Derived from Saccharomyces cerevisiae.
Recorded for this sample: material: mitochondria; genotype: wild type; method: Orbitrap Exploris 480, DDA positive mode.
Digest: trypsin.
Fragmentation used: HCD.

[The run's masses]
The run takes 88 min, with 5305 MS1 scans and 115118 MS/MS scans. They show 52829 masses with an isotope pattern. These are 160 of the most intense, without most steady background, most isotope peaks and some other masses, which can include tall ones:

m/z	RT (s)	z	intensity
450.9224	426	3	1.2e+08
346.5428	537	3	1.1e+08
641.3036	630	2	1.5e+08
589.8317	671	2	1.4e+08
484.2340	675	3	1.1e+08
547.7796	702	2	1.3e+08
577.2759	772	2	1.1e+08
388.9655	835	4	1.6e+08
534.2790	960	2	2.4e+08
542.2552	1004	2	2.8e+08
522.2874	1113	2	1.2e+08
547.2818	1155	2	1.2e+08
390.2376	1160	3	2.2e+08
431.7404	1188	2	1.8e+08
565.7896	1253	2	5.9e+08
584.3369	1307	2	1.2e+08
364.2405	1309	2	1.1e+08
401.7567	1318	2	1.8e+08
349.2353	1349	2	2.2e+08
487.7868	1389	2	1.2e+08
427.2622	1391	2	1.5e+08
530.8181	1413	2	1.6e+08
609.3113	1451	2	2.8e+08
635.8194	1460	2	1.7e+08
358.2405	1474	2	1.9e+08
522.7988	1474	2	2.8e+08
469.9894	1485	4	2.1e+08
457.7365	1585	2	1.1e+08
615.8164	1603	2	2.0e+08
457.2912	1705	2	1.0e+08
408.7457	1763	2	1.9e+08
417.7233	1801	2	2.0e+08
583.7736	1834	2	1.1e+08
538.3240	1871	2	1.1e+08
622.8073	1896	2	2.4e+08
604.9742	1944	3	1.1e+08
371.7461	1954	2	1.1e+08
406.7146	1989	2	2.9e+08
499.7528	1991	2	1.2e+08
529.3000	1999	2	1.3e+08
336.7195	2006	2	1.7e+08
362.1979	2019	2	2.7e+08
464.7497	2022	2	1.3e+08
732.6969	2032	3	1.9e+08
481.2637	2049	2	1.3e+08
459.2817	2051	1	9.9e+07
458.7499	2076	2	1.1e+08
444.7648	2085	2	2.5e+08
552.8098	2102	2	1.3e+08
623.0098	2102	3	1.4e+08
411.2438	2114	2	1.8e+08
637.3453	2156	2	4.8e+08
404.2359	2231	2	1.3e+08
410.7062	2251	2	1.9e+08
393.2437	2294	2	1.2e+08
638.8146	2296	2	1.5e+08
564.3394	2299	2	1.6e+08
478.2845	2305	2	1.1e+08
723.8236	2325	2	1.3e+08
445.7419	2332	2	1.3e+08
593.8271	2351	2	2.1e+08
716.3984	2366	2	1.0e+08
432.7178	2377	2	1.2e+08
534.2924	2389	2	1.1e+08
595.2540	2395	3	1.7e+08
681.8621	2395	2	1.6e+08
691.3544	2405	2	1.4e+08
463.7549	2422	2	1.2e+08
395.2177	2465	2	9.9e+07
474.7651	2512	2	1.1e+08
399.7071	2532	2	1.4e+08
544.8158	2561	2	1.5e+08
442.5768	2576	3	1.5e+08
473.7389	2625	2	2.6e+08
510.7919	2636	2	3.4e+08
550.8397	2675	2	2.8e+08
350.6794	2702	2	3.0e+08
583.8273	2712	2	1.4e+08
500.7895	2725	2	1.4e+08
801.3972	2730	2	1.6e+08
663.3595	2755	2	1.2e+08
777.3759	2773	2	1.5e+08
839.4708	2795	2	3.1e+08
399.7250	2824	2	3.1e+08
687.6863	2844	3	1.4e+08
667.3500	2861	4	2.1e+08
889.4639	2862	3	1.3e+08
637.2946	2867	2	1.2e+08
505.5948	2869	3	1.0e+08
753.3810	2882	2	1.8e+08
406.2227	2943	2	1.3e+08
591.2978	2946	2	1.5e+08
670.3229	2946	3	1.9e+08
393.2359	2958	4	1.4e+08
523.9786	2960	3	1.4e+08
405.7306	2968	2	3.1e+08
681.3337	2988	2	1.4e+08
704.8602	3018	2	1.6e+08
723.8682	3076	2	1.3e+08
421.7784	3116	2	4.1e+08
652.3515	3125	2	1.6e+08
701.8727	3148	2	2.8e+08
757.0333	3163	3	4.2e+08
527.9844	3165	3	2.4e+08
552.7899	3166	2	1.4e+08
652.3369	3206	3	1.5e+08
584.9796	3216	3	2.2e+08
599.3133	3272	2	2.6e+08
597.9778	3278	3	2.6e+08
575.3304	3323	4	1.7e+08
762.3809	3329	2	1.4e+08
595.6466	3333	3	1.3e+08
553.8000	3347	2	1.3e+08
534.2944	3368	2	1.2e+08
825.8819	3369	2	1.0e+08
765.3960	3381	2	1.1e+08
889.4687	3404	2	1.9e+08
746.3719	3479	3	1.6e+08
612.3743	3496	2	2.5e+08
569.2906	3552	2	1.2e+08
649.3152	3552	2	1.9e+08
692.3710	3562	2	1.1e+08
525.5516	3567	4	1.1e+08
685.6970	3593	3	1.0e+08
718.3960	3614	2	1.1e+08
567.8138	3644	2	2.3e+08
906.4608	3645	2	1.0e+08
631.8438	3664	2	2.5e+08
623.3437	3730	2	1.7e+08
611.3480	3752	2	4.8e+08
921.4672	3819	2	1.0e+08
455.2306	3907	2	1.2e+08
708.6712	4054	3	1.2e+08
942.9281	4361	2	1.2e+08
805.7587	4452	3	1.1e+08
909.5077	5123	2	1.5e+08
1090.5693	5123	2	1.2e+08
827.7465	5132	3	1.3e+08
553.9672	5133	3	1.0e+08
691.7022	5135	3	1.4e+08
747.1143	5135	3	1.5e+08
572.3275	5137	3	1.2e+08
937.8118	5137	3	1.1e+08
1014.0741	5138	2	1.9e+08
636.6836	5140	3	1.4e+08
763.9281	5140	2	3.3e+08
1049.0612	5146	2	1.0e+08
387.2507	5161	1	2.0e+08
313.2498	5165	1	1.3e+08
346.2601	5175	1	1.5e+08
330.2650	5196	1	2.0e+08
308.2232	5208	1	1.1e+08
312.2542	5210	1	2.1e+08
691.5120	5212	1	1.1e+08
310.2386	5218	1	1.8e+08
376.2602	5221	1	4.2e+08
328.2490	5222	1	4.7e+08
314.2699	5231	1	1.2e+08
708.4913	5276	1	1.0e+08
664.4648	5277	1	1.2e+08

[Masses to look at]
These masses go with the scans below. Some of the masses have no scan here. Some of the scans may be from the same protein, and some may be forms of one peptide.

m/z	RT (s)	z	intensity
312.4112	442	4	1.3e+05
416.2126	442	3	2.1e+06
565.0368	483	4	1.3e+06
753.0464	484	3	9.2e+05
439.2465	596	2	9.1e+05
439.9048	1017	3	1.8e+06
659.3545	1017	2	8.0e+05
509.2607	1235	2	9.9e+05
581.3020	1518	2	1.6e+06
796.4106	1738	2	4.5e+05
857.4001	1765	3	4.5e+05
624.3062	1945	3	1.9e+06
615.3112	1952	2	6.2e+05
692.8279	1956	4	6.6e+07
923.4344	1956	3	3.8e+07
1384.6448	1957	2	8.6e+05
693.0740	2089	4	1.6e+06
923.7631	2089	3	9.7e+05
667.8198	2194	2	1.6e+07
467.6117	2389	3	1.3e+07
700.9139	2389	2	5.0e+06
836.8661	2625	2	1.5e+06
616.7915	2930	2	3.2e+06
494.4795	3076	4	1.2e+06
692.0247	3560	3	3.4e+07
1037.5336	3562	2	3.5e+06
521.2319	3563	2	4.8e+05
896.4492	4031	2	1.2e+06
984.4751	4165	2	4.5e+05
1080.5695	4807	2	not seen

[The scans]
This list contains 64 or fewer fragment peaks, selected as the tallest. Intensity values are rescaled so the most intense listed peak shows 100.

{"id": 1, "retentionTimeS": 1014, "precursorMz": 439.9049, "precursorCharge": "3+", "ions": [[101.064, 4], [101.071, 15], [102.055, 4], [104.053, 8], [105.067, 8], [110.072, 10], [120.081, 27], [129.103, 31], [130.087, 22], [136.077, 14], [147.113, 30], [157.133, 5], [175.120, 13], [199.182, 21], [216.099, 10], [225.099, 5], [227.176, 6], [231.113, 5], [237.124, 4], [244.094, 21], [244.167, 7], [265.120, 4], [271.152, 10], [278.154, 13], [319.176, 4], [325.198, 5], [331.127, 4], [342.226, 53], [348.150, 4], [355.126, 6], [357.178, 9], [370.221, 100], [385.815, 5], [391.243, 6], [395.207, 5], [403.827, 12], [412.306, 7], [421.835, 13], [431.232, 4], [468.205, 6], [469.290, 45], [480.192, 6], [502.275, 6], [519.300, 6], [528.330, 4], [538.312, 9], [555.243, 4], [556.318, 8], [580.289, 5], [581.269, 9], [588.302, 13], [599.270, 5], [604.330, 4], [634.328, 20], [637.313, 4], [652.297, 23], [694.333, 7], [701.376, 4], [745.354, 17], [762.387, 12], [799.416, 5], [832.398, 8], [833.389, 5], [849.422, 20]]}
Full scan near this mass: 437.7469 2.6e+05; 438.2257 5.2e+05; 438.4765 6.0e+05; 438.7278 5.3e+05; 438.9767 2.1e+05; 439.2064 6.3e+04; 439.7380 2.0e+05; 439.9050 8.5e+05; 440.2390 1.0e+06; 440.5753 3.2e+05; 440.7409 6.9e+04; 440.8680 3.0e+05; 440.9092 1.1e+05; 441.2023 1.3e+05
Assignments:
370.221: b4
342.226: a4
469.290: b5
129.103: y1-H2O
147.113: y1
130.087: y1-NH3
244.094: QD internal
634.328: y5
849.422: y7
745.354: y6-NH3
101.071: immonium Q
278.154: y2
762.387: y6
271.152: b3
216.099: SQ internal
538.312: b6-H2O
357.178: DQL internal
832.398: y7-NH3
556.318: b6
104.053: immonium M
502.275: y4-NH3
391.243: y3
519.300: y4
799.416: b8
528.330: a6
331.127: SQD internal
Ranking: {"RGGVVSQDQLMK": "firm, 99%"}
From: Cytochrome oxidase assembly protein SHY1 (SHY1, P53266)
Another precursor seems to contribute: HGGGGGGFGGGGFGSR, charge 3, m/z 440.87; its peaks: y1 175.120, y3 319.176, y6 580.289, y7 637.313, y8 694.333

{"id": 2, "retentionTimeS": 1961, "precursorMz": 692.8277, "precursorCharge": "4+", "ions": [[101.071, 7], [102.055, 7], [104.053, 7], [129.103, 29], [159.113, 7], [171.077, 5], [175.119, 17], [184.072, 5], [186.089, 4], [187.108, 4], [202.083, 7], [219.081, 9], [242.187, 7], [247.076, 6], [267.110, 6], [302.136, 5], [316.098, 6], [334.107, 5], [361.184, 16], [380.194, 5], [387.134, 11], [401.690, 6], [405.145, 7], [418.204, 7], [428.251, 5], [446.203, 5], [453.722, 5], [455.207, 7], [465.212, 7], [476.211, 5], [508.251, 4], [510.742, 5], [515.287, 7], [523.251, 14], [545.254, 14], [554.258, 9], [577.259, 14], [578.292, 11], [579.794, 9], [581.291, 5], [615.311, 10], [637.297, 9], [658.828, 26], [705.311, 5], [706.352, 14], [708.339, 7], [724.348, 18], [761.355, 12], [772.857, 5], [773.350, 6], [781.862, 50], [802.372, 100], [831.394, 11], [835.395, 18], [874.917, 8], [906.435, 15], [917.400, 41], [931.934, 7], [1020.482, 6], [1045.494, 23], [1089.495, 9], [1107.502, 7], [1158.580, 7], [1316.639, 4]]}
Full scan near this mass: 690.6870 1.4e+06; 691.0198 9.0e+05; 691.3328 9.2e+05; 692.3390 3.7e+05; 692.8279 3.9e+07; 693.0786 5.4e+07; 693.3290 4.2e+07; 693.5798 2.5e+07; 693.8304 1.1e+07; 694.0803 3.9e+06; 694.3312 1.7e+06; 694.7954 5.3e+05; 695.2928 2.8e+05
Assignments:
802.372: y7
781.862: y14++
917.400: y8
658.828: y12++
1045.494: y9
724.348: y13++
835.395: b7
175.119: y1
361.184: y3
906.435: b8
577.259: y5
523.251: y9++
545.254: b10-H2O++
706.352: b6
578.292: b5
831.394: y15++
615.311: y11++
219.081: MS internal
554.258: b10++
1089.495: b10-H2O
579.794: y10++
874.917: y16++
104.053: immonium M
931.934: y17++
465.212: b4
1158.580: y10
159.113: SV-CO internal
242.187: LK internal
1107.502: b10
418.204: b7++
102.055: immonium E
202.083: NS internal
101.071: immonium Q
405.145: DMSA internal
401.690: y7++
247.076: DM internal
1020.482: b9
773.350: y14-NH3++
316.098: DMS-H2O internal
267.110: HE internal
380.194: HEI internal
476.211: y4
772.857: y14-H2O++
302.136: SVD internal
453.722: b8++
428.251: ALKD internal
334.107: DMS internal
184.072: NS-H2O internal
510.742: b9++
1316.639: y12
508.251: HEIQ internal
187.108: SV internal
186.089: AN internal
Ranking: {"TPHEIQEANSVDMSALKDPQTDADR": "firm, 99%"}
From: Cytochrome b-c1 complex subunit Rieske, mitochondrial (RIP1, P08067)

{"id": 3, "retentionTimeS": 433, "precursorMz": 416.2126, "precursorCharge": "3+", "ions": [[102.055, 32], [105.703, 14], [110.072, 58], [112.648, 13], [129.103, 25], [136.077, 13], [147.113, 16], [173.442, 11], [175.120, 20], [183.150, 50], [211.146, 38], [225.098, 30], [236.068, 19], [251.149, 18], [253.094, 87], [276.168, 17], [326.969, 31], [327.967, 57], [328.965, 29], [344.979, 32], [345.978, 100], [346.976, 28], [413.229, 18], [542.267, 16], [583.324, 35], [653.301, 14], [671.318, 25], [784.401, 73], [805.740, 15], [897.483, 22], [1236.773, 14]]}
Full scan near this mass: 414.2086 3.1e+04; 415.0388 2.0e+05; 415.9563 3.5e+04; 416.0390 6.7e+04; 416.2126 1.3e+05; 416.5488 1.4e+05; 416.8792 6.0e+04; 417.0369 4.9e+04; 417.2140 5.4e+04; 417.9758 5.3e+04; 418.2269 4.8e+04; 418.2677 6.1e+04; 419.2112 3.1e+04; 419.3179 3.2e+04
Assignments:
253.094: b2
784.401: y6
110.072: immonium H
102.055: immonium E
225.098: a2
671.318: y5
897.483: y7
175.120: y1
413.229: y3
276.168: y2
542.267: y4
653.301: y5-H2O
Ranking: {"DHPIIEEHTR": "firm, 99%"}
From: Cytochrome oxidase assembly protein SHY1 (SHY1, P53266)

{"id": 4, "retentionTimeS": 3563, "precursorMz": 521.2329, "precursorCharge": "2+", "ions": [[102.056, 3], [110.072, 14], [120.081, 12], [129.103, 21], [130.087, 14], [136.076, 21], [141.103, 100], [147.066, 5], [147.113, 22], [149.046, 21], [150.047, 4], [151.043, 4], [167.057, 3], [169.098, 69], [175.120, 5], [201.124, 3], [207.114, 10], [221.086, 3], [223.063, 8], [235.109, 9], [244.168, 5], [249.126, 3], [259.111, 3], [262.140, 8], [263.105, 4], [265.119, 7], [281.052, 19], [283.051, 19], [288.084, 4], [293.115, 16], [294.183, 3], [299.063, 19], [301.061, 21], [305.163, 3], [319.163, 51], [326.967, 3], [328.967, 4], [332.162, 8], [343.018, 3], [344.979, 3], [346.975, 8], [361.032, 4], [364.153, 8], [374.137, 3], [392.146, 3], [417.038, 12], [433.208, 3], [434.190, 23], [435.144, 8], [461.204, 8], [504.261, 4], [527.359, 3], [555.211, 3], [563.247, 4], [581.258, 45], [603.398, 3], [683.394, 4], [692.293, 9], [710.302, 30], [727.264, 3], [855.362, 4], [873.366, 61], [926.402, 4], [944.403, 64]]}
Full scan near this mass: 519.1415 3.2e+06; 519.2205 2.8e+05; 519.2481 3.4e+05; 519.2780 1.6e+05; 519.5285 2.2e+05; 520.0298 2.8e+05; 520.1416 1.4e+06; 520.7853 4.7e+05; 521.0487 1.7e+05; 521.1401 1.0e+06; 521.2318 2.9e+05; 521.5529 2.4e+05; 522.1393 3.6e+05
Assignments:
141.103: a2
169.098: b2
944.403: y8
873.366: y7
319.163: y3
581.258: y5
710.302: y6
434.190: y4
147.113: y1
136.076: immonium Y
129.103: y1-H2O
293.115: YE internal
130.087: y1-NH3
120.081: immonium F
207.114: AY-CO internal
235.109: AY internal
692.293: y6-H2O
332.162: b3
364.153: AYE internal
262.140: y2
461.204: b4
265.119: YE-CO internal
855.362: y7-H2O
263.105: FD internal
288.084: DGD internal
563.247: y5-H2O
433.208: a4
555.211: YEFD internal
374.137: EFD-H2O internal
392.146: EFD internal
102.056: immonium E
Ranking: {"PAYEFDGDK": "firm, 99%"}
From: Cytochrome b-c1 complex subunit Rieske, mitochondrial (RIP1, P08067)

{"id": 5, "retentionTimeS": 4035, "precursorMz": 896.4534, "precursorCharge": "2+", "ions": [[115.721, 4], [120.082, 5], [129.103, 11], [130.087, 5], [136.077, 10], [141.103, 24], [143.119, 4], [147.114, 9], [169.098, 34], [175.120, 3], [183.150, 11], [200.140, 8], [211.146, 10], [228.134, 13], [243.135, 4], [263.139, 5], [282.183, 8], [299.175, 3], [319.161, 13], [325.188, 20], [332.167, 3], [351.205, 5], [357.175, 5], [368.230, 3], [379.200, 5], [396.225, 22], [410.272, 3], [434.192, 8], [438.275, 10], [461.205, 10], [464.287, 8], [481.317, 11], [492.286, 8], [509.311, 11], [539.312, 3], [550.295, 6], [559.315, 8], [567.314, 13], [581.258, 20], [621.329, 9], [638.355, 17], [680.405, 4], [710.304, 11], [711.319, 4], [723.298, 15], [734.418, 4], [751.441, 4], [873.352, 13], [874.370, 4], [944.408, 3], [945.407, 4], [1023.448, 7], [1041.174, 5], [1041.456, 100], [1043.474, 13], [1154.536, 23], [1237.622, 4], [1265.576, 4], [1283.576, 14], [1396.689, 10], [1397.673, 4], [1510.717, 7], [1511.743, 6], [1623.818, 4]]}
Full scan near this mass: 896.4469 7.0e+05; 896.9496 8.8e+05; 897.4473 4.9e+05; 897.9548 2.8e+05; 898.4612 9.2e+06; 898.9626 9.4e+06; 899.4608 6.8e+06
Relative to scan 4, the neutral mass is about 750.44 Da heavier. The peaks in common include scan 4's y1, y3, y4, y5, y6 and y8. Moved by the same mass: that scan's y7 to 1623.818 (y14 here).
Assignments:
1041.456: y9
169.098: b2
141.103: a2
1154.536: y10
396.225: b4
325.188: PLN internal
581.258: y5
638.355: b6
723.298: PAYEFD internal
1283.576: y11
567.314: PLNLE internal
319.161: y3
228.134: LN internal
129.103: y1-H2O
481.317: a5
183.150: PL-CO internal
710.304: y6
509.311: b5
211.146: PL internal
438.275: PLNL internal
136.077: immonium Y
461.205: PAYE internal
1396.689: y12
147.114: y1
621.329: b6-NH3
282.183: b3
200.140: LN-CO internal
492.286: b5-NH3
434.192: y4
1023.448: y9-H2O
1510.717: y13
379.200: b4-NH3
130.087: y1-NH3
120.082: immonium F
680.405: PLNLEI internal
243.135: LE internal
751.441: b7
1265.576: y11-H2O
734.418: b7-NH3
1623.818: y14
945.407: y8 M+1
944.408: y8
368.230: a4
Ranking: {"APLNLEIPAYEFDGDK": "good, 90%"}
From: Cytochrome b-c1 complex subunit Rieske, mitochondrial (RIP1, P08067)

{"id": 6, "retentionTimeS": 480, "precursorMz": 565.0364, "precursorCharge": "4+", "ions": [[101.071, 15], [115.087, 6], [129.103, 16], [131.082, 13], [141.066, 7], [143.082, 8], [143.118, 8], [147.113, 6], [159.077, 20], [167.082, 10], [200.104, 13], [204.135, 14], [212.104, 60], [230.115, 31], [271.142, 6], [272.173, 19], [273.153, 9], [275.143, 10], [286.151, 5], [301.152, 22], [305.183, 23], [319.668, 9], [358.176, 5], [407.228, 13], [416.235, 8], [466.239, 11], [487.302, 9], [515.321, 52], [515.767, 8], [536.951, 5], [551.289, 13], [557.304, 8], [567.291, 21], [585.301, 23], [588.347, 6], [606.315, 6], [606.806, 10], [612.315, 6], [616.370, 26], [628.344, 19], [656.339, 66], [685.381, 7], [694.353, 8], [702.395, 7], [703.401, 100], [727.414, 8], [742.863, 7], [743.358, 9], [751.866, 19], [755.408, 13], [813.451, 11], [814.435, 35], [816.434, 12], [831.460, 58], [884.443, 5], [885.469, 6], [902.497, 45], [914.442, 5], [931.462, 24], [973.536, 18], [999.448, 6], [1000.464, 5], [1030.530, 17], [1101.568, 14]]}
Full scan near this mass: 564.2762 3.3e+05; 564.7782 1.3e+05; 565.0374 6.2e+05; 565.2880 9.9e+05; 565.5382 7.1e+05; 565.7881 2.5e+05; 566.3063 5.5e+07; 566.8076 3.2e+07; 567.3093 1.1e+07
Assignments:
656.339: b6
931.462: y8
585.301: b5
301.152: TQA internal
567.291: b5-H2O
272.173: y2
628.344: a6
751.866: y14++
1030.530: y9
101.071: immonium Q
1101.568: y10
755.408: b7
551.289: y10++
816.434: y7
466.239: y8++
606.806: y11-NH3++
319.668: b6-H2O++
743.358: y14-NH3++
487.302: y4
515.767: y9++
557.304: a5
727.414: a7
694.353: y13++
702.395: y6
742.863: y14-H2O++
588.347: y5
606.315: y11-H2O++
914.442: y8-NH3
358.176: GTQA internal
286.151: b2
Ranking: {"REPTTAVN[Deamidated]GTQAVDNNTSKPR": "firm, 98%"}
From: Cytochrome oxidase assembly protein SHY1 (SHY1, P53266)

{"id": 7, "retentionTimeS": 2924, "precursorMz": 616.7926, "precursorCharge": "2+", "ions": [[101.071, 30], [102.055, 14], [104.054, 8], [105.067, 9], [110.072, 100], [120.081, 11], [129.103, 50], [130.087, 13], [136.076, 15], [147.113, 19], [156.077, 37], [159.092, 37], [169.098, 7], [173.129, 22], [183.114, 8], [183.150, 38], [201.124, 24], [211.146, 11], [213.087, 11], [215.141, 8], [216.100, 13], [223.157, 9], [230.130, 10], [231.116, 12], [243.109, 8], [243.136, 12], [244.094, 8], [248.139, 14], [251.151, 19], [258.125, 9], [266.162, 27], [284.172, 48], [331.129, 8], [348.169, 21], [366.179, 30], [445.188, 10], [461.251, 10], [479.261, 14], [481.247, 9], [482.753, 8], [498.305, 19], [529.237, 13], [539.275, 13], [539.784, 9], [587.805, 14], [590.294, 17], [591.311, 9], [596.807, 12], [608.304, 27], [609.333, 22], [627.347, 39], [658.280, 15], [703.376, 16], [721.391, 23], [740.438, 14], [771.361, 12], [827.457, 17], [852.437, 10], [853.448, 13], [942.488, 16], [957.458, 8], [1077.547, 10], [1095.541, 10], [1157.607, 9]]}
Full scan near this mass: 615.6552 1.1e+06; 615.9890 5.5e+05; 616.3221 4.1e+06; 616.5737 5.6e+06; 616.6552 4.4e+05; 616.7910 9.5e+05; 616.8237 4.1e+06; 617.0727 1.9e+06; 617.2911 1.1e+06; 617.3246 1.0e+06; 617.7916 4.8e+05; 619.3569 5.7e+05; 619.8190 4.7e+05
Assignments:
110.072: immonium H
156.077: y1
159.092: immonium W
101.071: a1
658.280: y6
248.139: a2
102.055: immonium E
529.237: y5
771.361: y7
120.081: immonium F
445.188: b3-NH3
258.125: b2-H2O
243.109: y2
Ranking: {"QFWLEGQTSH": "good, 95%"}
From: Large ribosomal subunit protein uL24m (MRPL40, P36534)

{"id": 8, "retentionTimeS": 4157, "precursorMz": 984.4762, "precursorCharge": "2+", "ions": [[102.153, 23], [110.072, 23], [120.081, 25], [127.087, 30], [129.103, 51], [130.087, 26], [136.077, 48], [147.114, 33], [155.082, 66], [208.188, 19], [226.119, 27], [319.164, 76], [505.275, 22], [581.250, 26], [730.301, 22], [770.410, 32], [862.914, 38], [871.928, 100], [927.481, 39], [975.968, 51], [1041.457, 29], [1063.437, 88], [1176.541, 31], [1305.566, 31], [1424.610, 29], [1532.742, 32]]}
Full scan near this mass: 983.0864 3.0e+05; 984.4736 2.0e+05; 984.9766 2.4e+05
Assignments:
871.928: y15++
1063.437: y9
319.164: y3
155.082: b2
975.968: prec-NH3++
129.103: y1-H2O
136.077: immonium Y
862.914: y15-H2O++
147.114: y1
1176.541: y10
1305.566: y11
127.087: a2
226.119: b3
130.087: y1-NH3
120.081: immonium F
Ranking: {"GPAPLNLEIPAYEFDGDK with a sodium ion in place of a proton (+21.982 Da) (unlocalised)": "tentative, 40%"}
From: Cytochrome b-c1 complex subunit Rieske, mitochondrial (RIP1, P08067), if the peptide is right

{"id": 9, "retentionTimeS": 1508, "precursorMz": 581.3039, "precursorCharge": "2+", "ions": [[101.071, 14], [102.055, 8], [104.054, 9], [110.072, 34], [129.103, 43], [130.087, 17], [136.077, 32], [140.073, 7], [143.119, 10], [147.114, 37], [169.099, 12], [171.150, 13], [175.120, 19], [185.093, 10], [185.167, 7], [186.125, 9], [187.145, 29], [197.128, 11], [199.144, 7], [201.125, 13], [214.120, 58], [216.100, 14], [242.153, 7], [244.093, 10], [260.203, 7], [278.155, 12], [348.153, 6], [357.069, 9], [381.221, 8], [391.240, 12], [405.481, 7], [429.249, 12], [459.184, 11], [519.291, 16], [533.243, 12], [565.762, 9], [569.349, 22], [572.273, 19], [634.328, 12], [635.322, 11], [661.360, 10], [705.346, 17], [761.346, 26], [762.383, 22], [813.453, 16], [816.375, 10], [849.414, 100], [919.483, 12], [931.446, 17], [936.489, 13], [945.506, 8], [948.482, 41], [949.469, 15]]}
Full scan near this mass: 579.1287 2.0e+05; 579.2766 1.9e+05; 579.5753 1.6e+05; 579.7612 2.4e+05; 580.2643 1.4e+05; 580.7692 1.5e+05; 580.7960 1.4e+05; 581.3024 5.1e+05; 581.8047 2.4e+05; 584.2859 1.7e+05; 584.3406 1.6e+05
Compared with scan 1, the neutral mass is about 156.10 Da lighter. Shared peaks include that scan's y1, y2, y3, y4, y5, y6 and y7. Shifted by that mass: scan 1's b4 to 214.120 (b3 here).
Assignments:
849.414: y7
214.120: b3
129.103: y1-H2O
948.482: y8
147.114: y1
762.383: y6
130.087: y1-NH3
931.446: y8-NH3
519.291: y4
101.071: immonium Q
634.328: y5
278.155: y2
391.240: y3
459.184: SQDQ internal
104.054: immonium M
186.125: a3
Ranking: {"GGVVSQDQLMK": "firm, 99%"}
From: Cytochrome oxidase assembly protein SHY1 (SHY1, P53266)

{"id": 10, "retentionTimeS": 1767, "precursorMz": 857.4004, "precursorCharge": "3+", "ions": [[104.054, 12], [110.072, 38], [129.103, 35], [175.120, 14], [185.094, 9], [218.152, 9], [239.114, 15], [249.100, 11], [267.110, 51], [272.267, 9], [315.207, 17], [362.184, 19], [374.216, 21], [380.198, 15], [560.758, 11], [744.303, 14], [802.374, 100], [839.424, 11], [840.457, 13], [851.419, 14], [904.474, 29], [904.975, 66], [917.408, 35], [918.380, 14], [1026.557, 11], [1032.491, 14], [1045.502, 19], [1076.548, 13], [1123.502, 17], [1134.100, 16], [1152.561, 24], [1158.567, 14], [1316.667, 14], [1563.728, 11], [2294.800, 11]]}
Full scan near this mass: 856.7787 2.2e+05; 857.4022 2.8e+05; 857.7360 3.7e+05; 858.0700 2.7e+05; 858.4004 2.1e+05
Compared with scan 2, the neutral mass is about 198.10 Da lighter. Recurring here: that scan's y1, y7, y8, y9, y10 and y12. Moved by the same mass: scan 2's b4 to 267.110 (b2 here), b5 to 380.198 (b3 here).
Assignments:
802.374: y7
267.110: b2
110.072: immonium H
917.408: y8
1152.561: y21++
1045.502: y9
362.184: b3-H2O
1123.502: b10
239.114: a2
380.198: b3
1158.567: y10
1316.667: y12
175.120: y1
851.419: prec-H2O+++
104.054: immonium M
249.100: b2-H2O
Ranking: {"HEIQEANSVDMSALKDPQTDADR": "good, 90%"}
From: Cytochrome b-c1 complex subunit Rieske, mitochondrial (RIP1, P08067)

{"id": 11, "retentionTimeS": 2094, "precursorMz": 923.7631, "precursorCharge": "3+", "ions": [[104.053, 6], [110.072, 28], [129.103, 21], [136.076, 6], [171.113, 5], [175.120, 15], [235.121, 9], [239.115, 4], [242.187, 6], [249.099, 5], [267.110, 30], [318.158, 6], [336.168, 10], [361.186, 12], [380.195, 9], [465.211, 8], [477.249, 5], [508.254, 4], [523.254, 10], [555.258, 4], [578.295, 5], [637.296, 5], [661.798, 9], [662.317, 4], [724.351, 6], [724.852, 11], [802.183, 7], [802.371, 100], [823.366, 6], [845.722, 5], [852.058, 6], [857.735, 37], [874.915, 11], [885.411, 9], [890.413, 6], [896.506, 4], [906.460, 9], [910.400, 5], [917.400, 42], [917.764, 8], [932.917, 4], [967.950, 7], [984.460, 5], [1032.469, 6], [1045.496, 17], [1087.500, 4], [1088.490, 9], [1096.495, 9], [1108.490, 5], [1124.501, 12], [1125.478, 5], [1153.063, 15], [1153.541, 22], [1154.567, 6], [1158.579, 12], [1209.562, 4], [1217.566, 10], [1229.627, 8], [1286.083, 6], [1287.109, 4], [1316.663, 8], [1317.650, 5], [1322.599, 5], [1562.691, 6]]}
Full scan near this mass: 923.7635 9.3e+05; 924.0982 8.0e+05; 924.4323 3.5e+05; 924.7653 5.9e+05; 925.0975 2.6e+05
Compared with scan 2, this peptide measures about 0.99 Da heavier. Shared peaks include that scan's y7, y8, y9, y9++, y10, y12, y13++ and y16++. Shifted by that mass: scan 2's b10 to 1108.490.
Assignments:
802.371: y7
917.400: y8
857.735: y23+++
267.110: HE internal
110.072: immonium H
1045.496: y9
175.120: y1
361.186: y3
1158.579: y10
874.915: y16++
523.254: y9++
336.168: b3
1217.566: y22++
235.121: PH internal
380.195: HEI internal
661.798: b12++
1096.495: y20++
1088.490: b20-NH3++
1229.627: y11
1316.663: y12
465.211: b4
917.764: prec-H2O+++
967.950: y18++
1286.083: y23++
1032.469: y19++
104.053: immonium M
318.158: b3-H2O
724.351: y13++
242.187: LK internal
171.113: a2
1108.490: b10
477.249: PHEI internal
984.460: b18++
249.099: HE-H2O internal
1322.599: b12
578.295: b5
508.254: HEIQ internal
239.115: HE-CO internal
1087.500: y20-H2O++
Ranking: {"TPHEIQEAN[Deamidated]SVDMSALKDPQTDADR": "good, 95%"}
From: Cytochrome b-c1 complex subunit Rieske, mitochondrial (RIP1, P08067)

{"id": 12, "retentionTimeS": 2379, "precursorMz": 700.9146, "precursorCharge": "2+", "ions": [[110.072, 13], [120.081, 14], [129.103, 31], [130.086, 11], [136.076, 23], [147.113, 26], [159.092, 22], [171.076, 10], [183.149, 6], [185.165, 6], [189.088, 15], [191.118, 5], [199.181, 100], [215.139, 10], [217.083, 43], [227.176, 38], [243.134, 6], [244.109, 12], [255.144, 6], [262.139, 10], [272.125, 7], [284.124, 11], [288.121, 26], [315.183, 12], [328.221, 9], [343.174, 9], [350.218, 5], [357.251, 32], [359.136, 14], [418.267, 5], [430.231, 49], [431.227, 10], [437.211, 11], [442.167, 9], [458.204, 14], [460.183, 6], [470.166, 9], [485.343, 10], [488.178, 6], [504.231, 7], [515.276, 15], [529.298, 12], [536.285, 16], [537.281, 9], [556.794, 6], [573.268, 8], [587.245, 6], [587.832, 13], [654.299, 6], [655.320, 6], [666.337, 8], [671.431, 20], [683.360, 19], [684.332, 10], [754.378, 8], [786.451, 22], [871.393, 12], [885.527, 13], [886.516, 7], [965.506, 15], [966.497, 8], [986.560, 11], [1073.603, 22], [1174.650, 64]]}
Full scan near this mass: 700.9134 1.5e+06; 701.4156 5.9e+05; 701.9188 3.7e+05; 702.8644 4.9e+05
Assignments:
199.181: a2
1174.650: y10
227.176: b2
357.251: y3
129.103: y1-H2O
147.113: y1
1073.603: y9
159.092: immonium W
786.451: y6
671.431: y5
189.088: TS internal
587.832: y10++
885.527: y7
315.183: WK internal
986.560: y8
130.086: y1-NH3
171.076: TS-H2O internal
215.139: IT internal
485.343: y4
328.221: b3
Ranking: {"IITSTVDWKPIK": "firm, 99%"}
From: Cytochrome oxidase assembly protein SHY1 (SHY1, P53266)

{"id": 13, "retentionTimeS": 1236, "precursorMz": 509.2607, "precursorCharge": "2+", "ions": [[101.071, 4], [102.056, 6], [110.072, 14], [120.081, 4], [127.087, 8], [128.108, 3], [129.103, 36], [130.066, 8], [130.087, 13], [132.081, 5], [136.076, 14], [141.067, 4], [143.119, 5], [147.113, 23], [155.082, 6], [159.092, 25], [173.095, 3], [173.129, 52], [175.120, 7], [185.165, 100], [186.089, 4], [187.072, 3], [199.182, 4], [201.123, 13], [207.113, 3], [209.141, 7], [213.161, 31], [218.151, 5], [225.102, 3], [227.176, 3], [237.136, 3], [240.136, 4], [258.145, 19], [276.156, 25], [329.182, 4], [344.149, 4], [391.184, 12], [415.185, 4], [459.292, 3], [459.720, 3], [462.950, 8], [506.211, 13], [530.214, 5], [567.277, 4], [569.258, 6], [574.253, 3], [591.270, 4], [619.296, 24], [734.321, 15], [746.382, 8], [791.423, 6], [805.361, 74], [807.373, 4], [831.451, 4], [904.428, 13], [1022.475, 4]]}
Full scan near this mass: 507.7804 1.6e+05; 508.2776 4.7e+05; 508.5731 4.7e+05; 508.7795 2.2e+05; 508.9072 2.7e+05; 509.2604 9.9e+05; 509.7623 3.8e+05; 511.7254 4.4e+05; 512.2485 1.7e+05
Assignments:
185.165: a2
805.361: y7
129.103: y1-H2O
213.161: b2
276.156: y2
619.296: y5
147.113: y1
258.145: y2-H2O
734.321: y6
904.428: y8
130.087: y1-NH3
506.211: y4
391.184: y3
102.056: immonium E
344.149: DID internal
415.185: ADID internal
187.072: AD internal
Ranking: {"LVADIDDEK": "firm, 99%"}
From: Large ribosomal subunit protein uL24m (MRPL40, P36534)

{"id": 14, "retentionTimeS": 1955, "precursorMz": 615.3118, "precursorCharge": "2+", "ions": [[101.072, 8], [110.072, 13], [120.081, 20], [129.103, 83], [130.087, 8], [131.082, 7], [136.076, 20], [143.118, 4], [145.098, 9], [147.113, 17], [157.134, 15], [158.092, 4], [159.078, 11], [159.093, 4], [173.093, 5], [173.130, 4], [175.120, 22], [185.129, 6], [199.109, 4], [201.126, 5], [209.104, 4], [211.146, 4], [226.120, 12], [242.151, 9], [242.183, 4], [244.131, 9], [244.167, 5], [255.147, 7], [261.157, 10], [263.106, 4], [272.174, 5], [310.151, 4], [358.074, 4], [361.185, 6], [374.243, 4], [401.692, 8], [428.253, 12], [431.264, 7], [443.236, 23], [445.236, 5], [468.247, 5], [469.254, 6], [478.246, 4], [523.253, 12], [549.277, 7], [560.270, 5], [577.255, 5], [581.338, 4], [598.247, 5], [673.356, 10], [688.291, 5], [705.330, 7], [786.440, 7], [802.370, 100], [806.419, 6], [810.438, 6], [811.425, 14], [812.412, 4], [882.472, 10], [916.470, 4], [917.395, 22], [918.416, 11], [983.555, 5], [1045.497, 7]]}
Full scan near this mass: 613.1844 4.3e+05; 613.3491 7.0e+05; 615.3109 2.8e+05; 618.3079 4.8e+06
Relative to scan 10, the neutral mass is about 1340.57 Da lighter. Recurring here: scan 10's y1, y7, y8 and y9.
Assignments:
802.370: y7
175.120: y1
917.395: y8
157.134: a2
523.253: y9++
428.253: b4
401.692: y7++
101.072: immonium Q
1045.497: y9
705.330: y6
361.185: y3
185.129: b2
577.255: y5
688.291: y6-NH3
158.092: y1-NH3
Ranking: {"ALKDPQTDADR": "firm, 99%"}
From: Cytochrome b-c1 complex subunit Rieske, mitochondrial (RIP1, P08067)

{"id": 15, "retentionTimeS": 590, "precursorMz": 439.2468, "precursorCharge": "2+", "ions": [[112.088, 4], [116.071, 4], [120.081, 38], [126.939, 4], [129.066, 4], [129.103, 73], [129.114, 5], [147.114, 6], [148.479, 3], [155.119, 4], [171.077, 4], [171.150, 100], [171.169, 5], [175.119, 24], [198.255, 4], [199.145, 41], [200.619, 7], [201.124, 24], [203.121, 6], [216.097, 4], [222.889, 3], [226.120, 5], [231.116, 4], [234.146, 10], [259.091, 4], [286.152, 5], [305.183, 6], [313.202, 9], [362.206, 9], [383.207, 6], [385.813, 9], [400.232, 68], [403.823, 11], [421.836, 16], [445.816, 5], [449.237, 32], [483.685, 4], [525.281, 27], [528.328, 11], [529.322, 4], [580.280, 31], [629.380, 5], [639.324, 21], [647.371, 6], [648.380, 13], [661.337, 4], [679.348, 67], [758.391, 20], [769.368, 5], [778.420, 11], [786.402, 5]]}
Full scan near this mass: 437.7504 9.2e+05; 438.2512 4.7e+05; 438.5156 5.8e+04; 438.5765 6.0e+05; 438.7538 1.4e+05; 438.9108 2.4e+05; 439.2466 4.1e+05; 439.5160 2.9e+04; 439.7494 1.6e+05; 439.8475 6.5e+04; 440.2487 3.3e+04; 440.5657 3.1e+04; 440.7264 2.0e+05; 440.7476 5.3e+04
Assignments:
171.150: a2
129.103: y1-H2O
679.348: y7
199.145: b2
449.237: y5
580.280: y6
778.420: y8
234.146: y2
362.206: y4
147.114: y1
305.183: y3
661.337: y7-H2O
Ranking: {"VVVMSGASK": "firm, 99%"}
From: Large ribosomal subunit protein uL24m (MRPL40, P36534)
Another precursor seems to contribute: RVGPDNFKPQR, charge 3, m/z 438.58; its peaks: y1 175.119, b3 313.202, y3 400.232, b5 525.281, y4 528.328, b6 639.324

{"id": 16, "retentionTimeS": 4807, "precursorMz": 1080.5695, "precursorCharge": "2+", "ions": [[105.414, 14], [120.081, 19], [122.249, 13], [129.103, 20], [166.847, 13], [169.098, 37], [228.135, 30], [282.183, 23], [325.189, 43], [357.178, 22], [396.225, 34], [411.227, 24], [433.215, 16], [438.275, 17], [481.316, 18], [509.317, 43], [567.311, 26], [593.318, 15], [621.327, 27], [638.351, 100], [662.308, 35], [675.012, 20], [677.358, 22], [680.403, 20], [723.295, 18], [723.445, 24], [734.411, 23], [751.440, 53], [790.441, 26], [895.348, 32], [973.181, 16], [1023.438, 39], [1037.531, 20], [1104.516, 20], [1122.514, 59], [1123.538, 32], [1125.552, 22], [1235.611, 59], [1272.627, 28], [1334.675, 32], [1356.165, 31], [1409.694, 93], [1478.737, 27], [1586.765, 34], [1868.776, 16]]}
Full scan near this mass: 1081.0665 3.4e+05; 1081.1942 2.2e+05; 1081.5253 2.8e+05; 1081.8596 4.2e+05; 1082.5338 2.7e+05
Compared with scan 5, this peptide measures about 368.23 Da heavier. The peaks in common include scan 5's b2, b3, b4, b5, b6 and b7. Shifted by that mass: that scan's y9 to 1409.694 (y13 here).
Assignments:
638.351: b6
1409.694: y13
751.440: b7
325.189: PLN internal
509.317: b5
169.098: b2
396.225: b4
621.327: b6-NH3
411.227: EIPA internal
723.445: a7
734.411: b7-NH3
282.183: b3
357.178: NLE internal
680.403: PLNLEI internal
120.081: immonium F
481.316: a5
438.275: PLNL internal
Ranking: {"APLNLEIPAYEFDGDKVIVG": "good, 90%"}
From: Cytochrome b-c1 complex subunit Rieske, mitochondrial (RIP1, P08067)

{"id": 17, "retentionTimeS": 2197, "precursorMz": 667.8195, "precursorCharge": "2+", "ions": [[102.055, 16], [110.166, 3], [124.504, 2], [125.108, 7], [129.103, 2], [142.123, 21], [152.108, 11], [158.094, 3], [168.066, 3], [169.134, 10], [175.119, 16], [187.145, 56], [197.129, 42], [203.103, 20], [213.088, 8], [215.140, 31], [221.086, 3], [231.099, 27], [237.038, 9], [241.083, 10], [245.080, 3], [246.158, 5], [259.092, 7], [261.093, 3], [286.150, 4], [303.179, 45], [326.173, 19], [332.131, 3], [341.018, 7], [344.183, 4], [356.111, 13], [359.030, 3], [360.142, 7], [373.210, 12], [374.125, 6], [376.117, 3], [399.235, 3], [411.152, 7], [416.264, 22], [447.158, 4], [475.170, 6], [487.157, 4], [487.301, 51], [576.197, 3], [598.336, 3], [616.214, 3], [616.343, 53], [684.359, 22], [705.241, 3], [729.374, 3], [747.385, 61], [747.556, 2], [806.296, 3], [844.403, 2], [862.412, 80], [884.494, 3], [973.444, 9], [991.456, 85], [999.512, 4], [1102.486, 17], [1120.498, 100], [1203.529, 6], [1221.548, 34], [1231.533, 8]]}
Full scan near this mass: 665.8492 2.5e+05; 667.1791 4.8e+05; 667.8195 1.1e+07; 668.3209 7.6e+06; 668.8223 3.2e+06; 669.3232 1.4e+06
Assignments:
1120.498: y10
991.456: y9
862.412: y8
747.385: y7
187.145: a2
616.343: y6
487.301: y5
303.179: y3
197.129: b2-H2O
1221.548: y11
215.140: b2
231.099: TE internal
416.264: y4
203.103: TE-CO internal
326.173: b3-H2O
1102.486: y10-H2O
175.119: y1
102.055: immonium E
241.083: EE-H2O internal
973.444: y9-H2O
213.088: TE-H2O internal
259.092: EE internal
360.142: TEE internal
1203.529: y11-H2O
475.170: TEED internal
246.158: y2
447.158: DMEA internal
344.183: b3
286.150: y3-NH3
598.336: y6-H2O
399.235: y4-NH3
158.094: y1-NH3
729.374: y7-H2O
376.117: EDM internal
332.131: MEA internal
261.093: ME internal
245.080: ED internal
844.403: y8-H2O
Ranking: {"LTEEDMEAIGAR": "firm, 99%"}
From: Large ribosomal subunit protein uL24m (MRPL40, P36534)

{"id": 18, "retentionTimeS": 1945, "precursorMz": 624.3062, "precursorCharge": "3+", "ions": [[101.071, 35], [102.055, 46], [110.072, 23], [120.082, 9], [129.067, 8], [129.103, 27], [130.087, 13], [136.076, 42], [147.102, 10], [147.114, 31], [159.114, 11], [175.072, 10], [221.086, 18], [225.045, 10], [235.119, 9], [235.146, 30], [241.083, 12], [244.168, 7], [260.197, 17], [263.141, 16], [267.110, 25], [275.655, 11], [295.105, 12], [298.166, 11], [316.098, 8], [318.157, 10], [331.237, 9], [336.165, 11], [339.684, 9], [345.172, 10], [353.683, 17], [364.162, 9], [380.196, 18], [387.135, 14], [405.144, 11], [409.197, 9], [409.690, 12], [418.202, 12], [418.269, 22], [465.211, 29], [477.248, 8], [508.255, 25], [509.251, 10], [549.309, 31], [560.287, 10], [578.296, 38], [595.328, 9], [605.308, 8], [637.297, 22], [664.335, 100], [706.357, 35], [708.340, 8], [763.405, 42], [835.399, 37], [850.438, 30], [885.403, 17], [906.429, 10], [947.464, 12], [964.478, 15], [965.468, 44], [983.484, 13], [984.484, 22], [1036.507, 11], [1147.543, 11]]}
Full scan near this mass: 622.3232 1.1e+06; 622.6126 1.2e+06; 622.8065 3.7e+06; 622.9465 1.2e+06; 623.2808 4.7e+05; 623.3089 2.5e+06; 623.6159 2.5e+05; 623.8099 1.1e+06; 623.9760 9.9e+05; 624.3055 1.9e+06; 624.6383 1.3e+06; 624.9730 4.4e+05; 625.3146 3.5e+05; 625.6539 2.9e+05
Compared with scan 11, this peptide measures about 898.37 Da lighter. Recurring here: scan 11's b3, b4 and b5.
Assignments:
664.335: y6
102.055: immonium E
965.468: y9
763.405: y7
578.296: b5
835.399: b7
101.071: immonium Q
706.357: b6
147.114: y1
549.309: y5
850.438: y8
465.211: b4
129.103: y1-H2O
508.255: HEIQ internal
267.110: HE internal
110.072: immonium H
418.269: y4
380.196: HEI internal
353.683: b6++
260.197: y2
130.087: y1-NH3
418.202: b7++
947.464: y9-H2O
409.690: b7-NH3++
1036.507: y10
336.165: b3
405.144: DMSA internal
1147.543: y11-H2O
906.429: b8
345.172: b6-NH3++
560.287: b5-H2O
318.157: b3-H2O
364.162: PHE internal
235.119: PH internal
331.237: y3
409.197: b7-H2O++
477.248: PHEI internal
605.308: PHEIQ internal
Ranking: {"TPHEIQEAN[Deamidated]SVDMSALK": "fair, 70%", "TPHEIQEANSVDMSALK as its M+1 isotope": "speculative, 25%"}
The 1 Da shift has two readings: isotope or deamidation.
From: Cytochrome b-c1 complex subunit Rieske, mitochondrial (RIP1, P08067)

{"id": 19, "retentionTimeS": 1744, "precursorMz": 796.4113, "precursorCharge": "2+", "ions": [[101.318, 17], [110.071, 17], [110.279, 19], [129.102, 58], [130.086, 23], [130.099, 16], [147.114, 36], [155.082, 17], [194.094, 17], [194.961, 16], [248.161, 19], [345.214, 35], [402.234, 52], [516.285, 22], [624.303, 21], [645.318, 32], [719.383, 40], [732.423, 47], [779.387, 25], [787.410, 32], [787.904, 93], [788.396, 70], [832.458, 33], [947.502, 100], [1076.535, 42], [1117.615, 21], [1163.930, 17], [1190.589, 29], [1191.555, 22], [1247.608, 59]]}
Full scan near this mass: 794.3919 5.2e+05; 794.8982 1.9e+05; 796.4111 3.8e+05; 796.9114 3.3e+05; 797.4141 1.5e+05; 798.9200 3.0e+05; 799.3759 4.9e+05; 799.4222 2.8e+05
Assignments:
947.502: b8
787.904: prec-NH3++
1247.608: b11
129.102: y1-H2O
402.234: y4
1076.535: b9
719.383: b6
147.114: y1
345.214: y3
832.458: b7
645.318: y6
787.410: prec-H2O++
1190.589: b10
130.086: y1-NH3
516.285: y5
624.303: b11++
248.161: y2
155.082: GP internal
Ranking: {"RTNSFILDENGPTK": "firm, 99%"}
From: Large ribosomal subunit protein uL24m (MRPL40, P36534)

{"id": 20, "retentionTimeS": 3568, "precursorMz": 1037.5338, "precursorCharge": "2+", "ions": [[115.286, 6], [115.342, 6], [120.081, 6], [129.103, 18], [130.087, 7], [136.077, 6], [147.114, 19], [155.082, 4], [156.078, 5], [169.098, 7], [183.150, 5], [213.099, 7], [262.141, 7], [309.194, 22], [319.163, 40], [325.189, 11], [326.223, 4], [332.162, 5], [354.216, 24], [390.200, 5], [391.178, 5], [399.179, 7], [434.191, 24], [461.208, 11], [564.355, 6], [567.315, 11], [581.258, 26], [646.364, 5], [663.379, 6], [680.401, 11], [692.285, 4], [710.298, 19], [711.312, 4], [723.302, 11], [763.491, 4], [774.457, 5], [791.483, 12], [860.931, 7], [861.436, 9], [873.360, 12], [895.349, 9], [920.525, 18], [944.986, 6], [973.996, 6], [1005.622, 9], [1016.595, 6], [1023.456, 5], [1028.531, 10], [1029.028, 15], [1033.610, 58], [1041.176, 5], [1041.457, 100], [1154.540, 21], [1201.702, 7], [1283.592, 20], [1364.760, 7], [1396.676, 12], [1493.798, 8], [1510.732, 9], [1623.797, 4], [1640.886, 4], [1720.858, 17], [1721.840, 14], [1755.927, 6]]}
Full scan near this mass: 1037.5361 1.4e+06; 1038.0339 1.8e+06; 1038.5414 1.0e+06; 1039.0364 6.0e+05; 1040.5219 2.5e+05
Relative to scan 5, the neutral mass is about 282.16 Da heavier. Shared peaks include scan 5's y5, y6, y9, y10, y11, y12, y13 and y14. Shifted by that mass: scan 5's b3 to 564.355 (b6 here), b5 to 791.483 (b8 here), b6 to 920.525 (b9 here), b7 to 1033.610 (b10 here).
Assignments:
1041.457: y9
1033.610: b10
319.163: y3
581.258: y5
434.191: y4
354.216: b4
1154.540: y10
1283.592: y11
710.298: y6
147.114: y1
920.525: b9
129.103: y1-H2O
1720.858: y15
1029.028: prec-NH3++
873.360: y7
791.483: b8
1396.676: y12
680.401: PLNLEI internal
723.302: PAYEFD internal
567.315: PLNLE internal
325.189: PLN internal
461.208: PAYE internal
1028.531: prec-H2O++
1510.732: y13
861.436: y15++ M+1
1493.798: b14
262.141: y2
169.098: b2-NH3
860.931: y15++
1364.760: b13
130.087: y1-NH3
1201.702: b12
136.077: immonium Y
1755.927: b16
564.355: b6
1016.595: b10-NH3
120.081: immonium F
944.986: y17++
1023.456: y9-H2O
332.162: PAY internal
774.457: b8-NH3
1623.797: y14
326.223: a4
155.082: GP internal
763.491: a8
1640.886: b15
692.285: y6-H2O
Ranking: {"KGPAPLNLEIPAYEFDGDK": "firm, 99%"}
From: Cytochrome b-c1 complex subunit Rieske, mitochondrial (RIP1, P08067)

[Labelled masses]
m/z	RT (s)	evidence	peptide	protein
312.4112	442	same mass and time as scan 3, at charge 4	DHPIIEEHTR	SHY1
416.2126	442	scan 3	DHPIIEEHTR	SHY1
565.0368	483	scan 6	REPTTAVN[Deamidated]GTQAVDNNTSKPR	SHY1
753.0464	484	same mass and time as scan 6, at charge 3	REPTTAVN[Deamidated]GTQAVDNNTSKPR	SHY1
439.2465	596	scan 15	VVVMSGASK	MRPL40
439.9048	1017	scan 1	RGGVVSQDQLMK	SHY1
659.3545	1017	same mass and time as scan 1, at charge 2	RGGVVSQDQLMK	SHY1
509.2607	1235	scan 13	LVADIDDEK	MRPL40
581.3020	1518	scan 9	GGVVSQDQLMK	SHY1
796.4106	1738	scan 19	RTNSFILDENGPTK	MRPL40
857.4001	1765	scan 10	HEIQEANSVDMSALKDPQTDADR	RIP1
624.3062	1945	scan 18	TPHEIQEAN[Deamidated]SVDMSALK (uncertain)	RIP1
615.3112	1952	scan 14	ALKDPQTDADR	RIP1
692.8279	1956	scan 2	TPHEIQEANSVDMSALKDPQTDADR	RIP1
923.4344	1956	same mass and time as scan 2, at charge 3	TPHEIQEANSVDMSALKDPQTDADR	RIP1
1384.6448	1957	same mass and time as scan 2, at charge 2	TPHEIQEANSVDMSALKDPQTDADR	RIP1
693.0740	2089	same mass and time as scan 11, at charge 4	TPHEIQEAN[Deamidated]SVDMSALKDPQTDADR	RIP1
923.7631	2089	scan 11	TPHEIQEAN[Deamidated]SVDMSALKDPQTDADR	RIP1
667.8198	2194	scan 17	LTEEDMEAIGAR	MRPL40
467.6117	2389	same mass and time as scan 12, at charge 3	IITSTVDWKPIK	SHY1
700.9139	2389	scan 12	IITSTVDWKPIK	SHY1
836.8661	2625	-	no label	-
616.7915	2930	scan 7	QFWLEGQTSH	MRPL40
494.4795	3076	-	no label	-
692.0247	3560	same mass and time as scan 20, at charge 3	KGPAPLNLEIPAYEFDGDK	RIP1
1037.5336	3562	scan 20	KGPAPLNLEIPAYEFDGDK	RIP1
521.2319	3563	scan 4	PAYEFDGDK	RIP1
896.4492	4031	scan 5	APLNLEIPAYEFDGDK	RIP1
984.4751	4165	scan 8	GPAPLNLEIPAYEFDGDK + a sodium ion in place of a proton (+21.982 Da) (site open) (only a guess)	RIP1, if the peptide is right
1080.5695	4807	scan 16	APLNLEIPAYEFDGDKVIVG	RIP1

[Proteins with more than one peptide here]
- Scans 1, 3, 6, 9 and 12: 5 peptides of Cytochrome oxidase assembly protein SHY1 (SHY1, P53266). These scans cover residues 42-53, 257-266, 284-304 and 368-379 of its 389 residues.
- Scans 2, 4, 5, 10, 11, 14, 16, 18 and 20: 8 peptides of Cytochrome b-c1 complex subunit Rieske, mitochondrial (RIP1, P08067). These scans cover residues 122-146 and 193-215 of its 215 residues. Scan 8 may belong here too.
- Scans 7, 13, 15, 17 and 19: 5 peptides of Large ribosomal subunit protein uL24m (MRPL40, P36534). These scans cover residues 69-77, 89-102, 109-118, 133-141 and 275-286 of its 297 residues.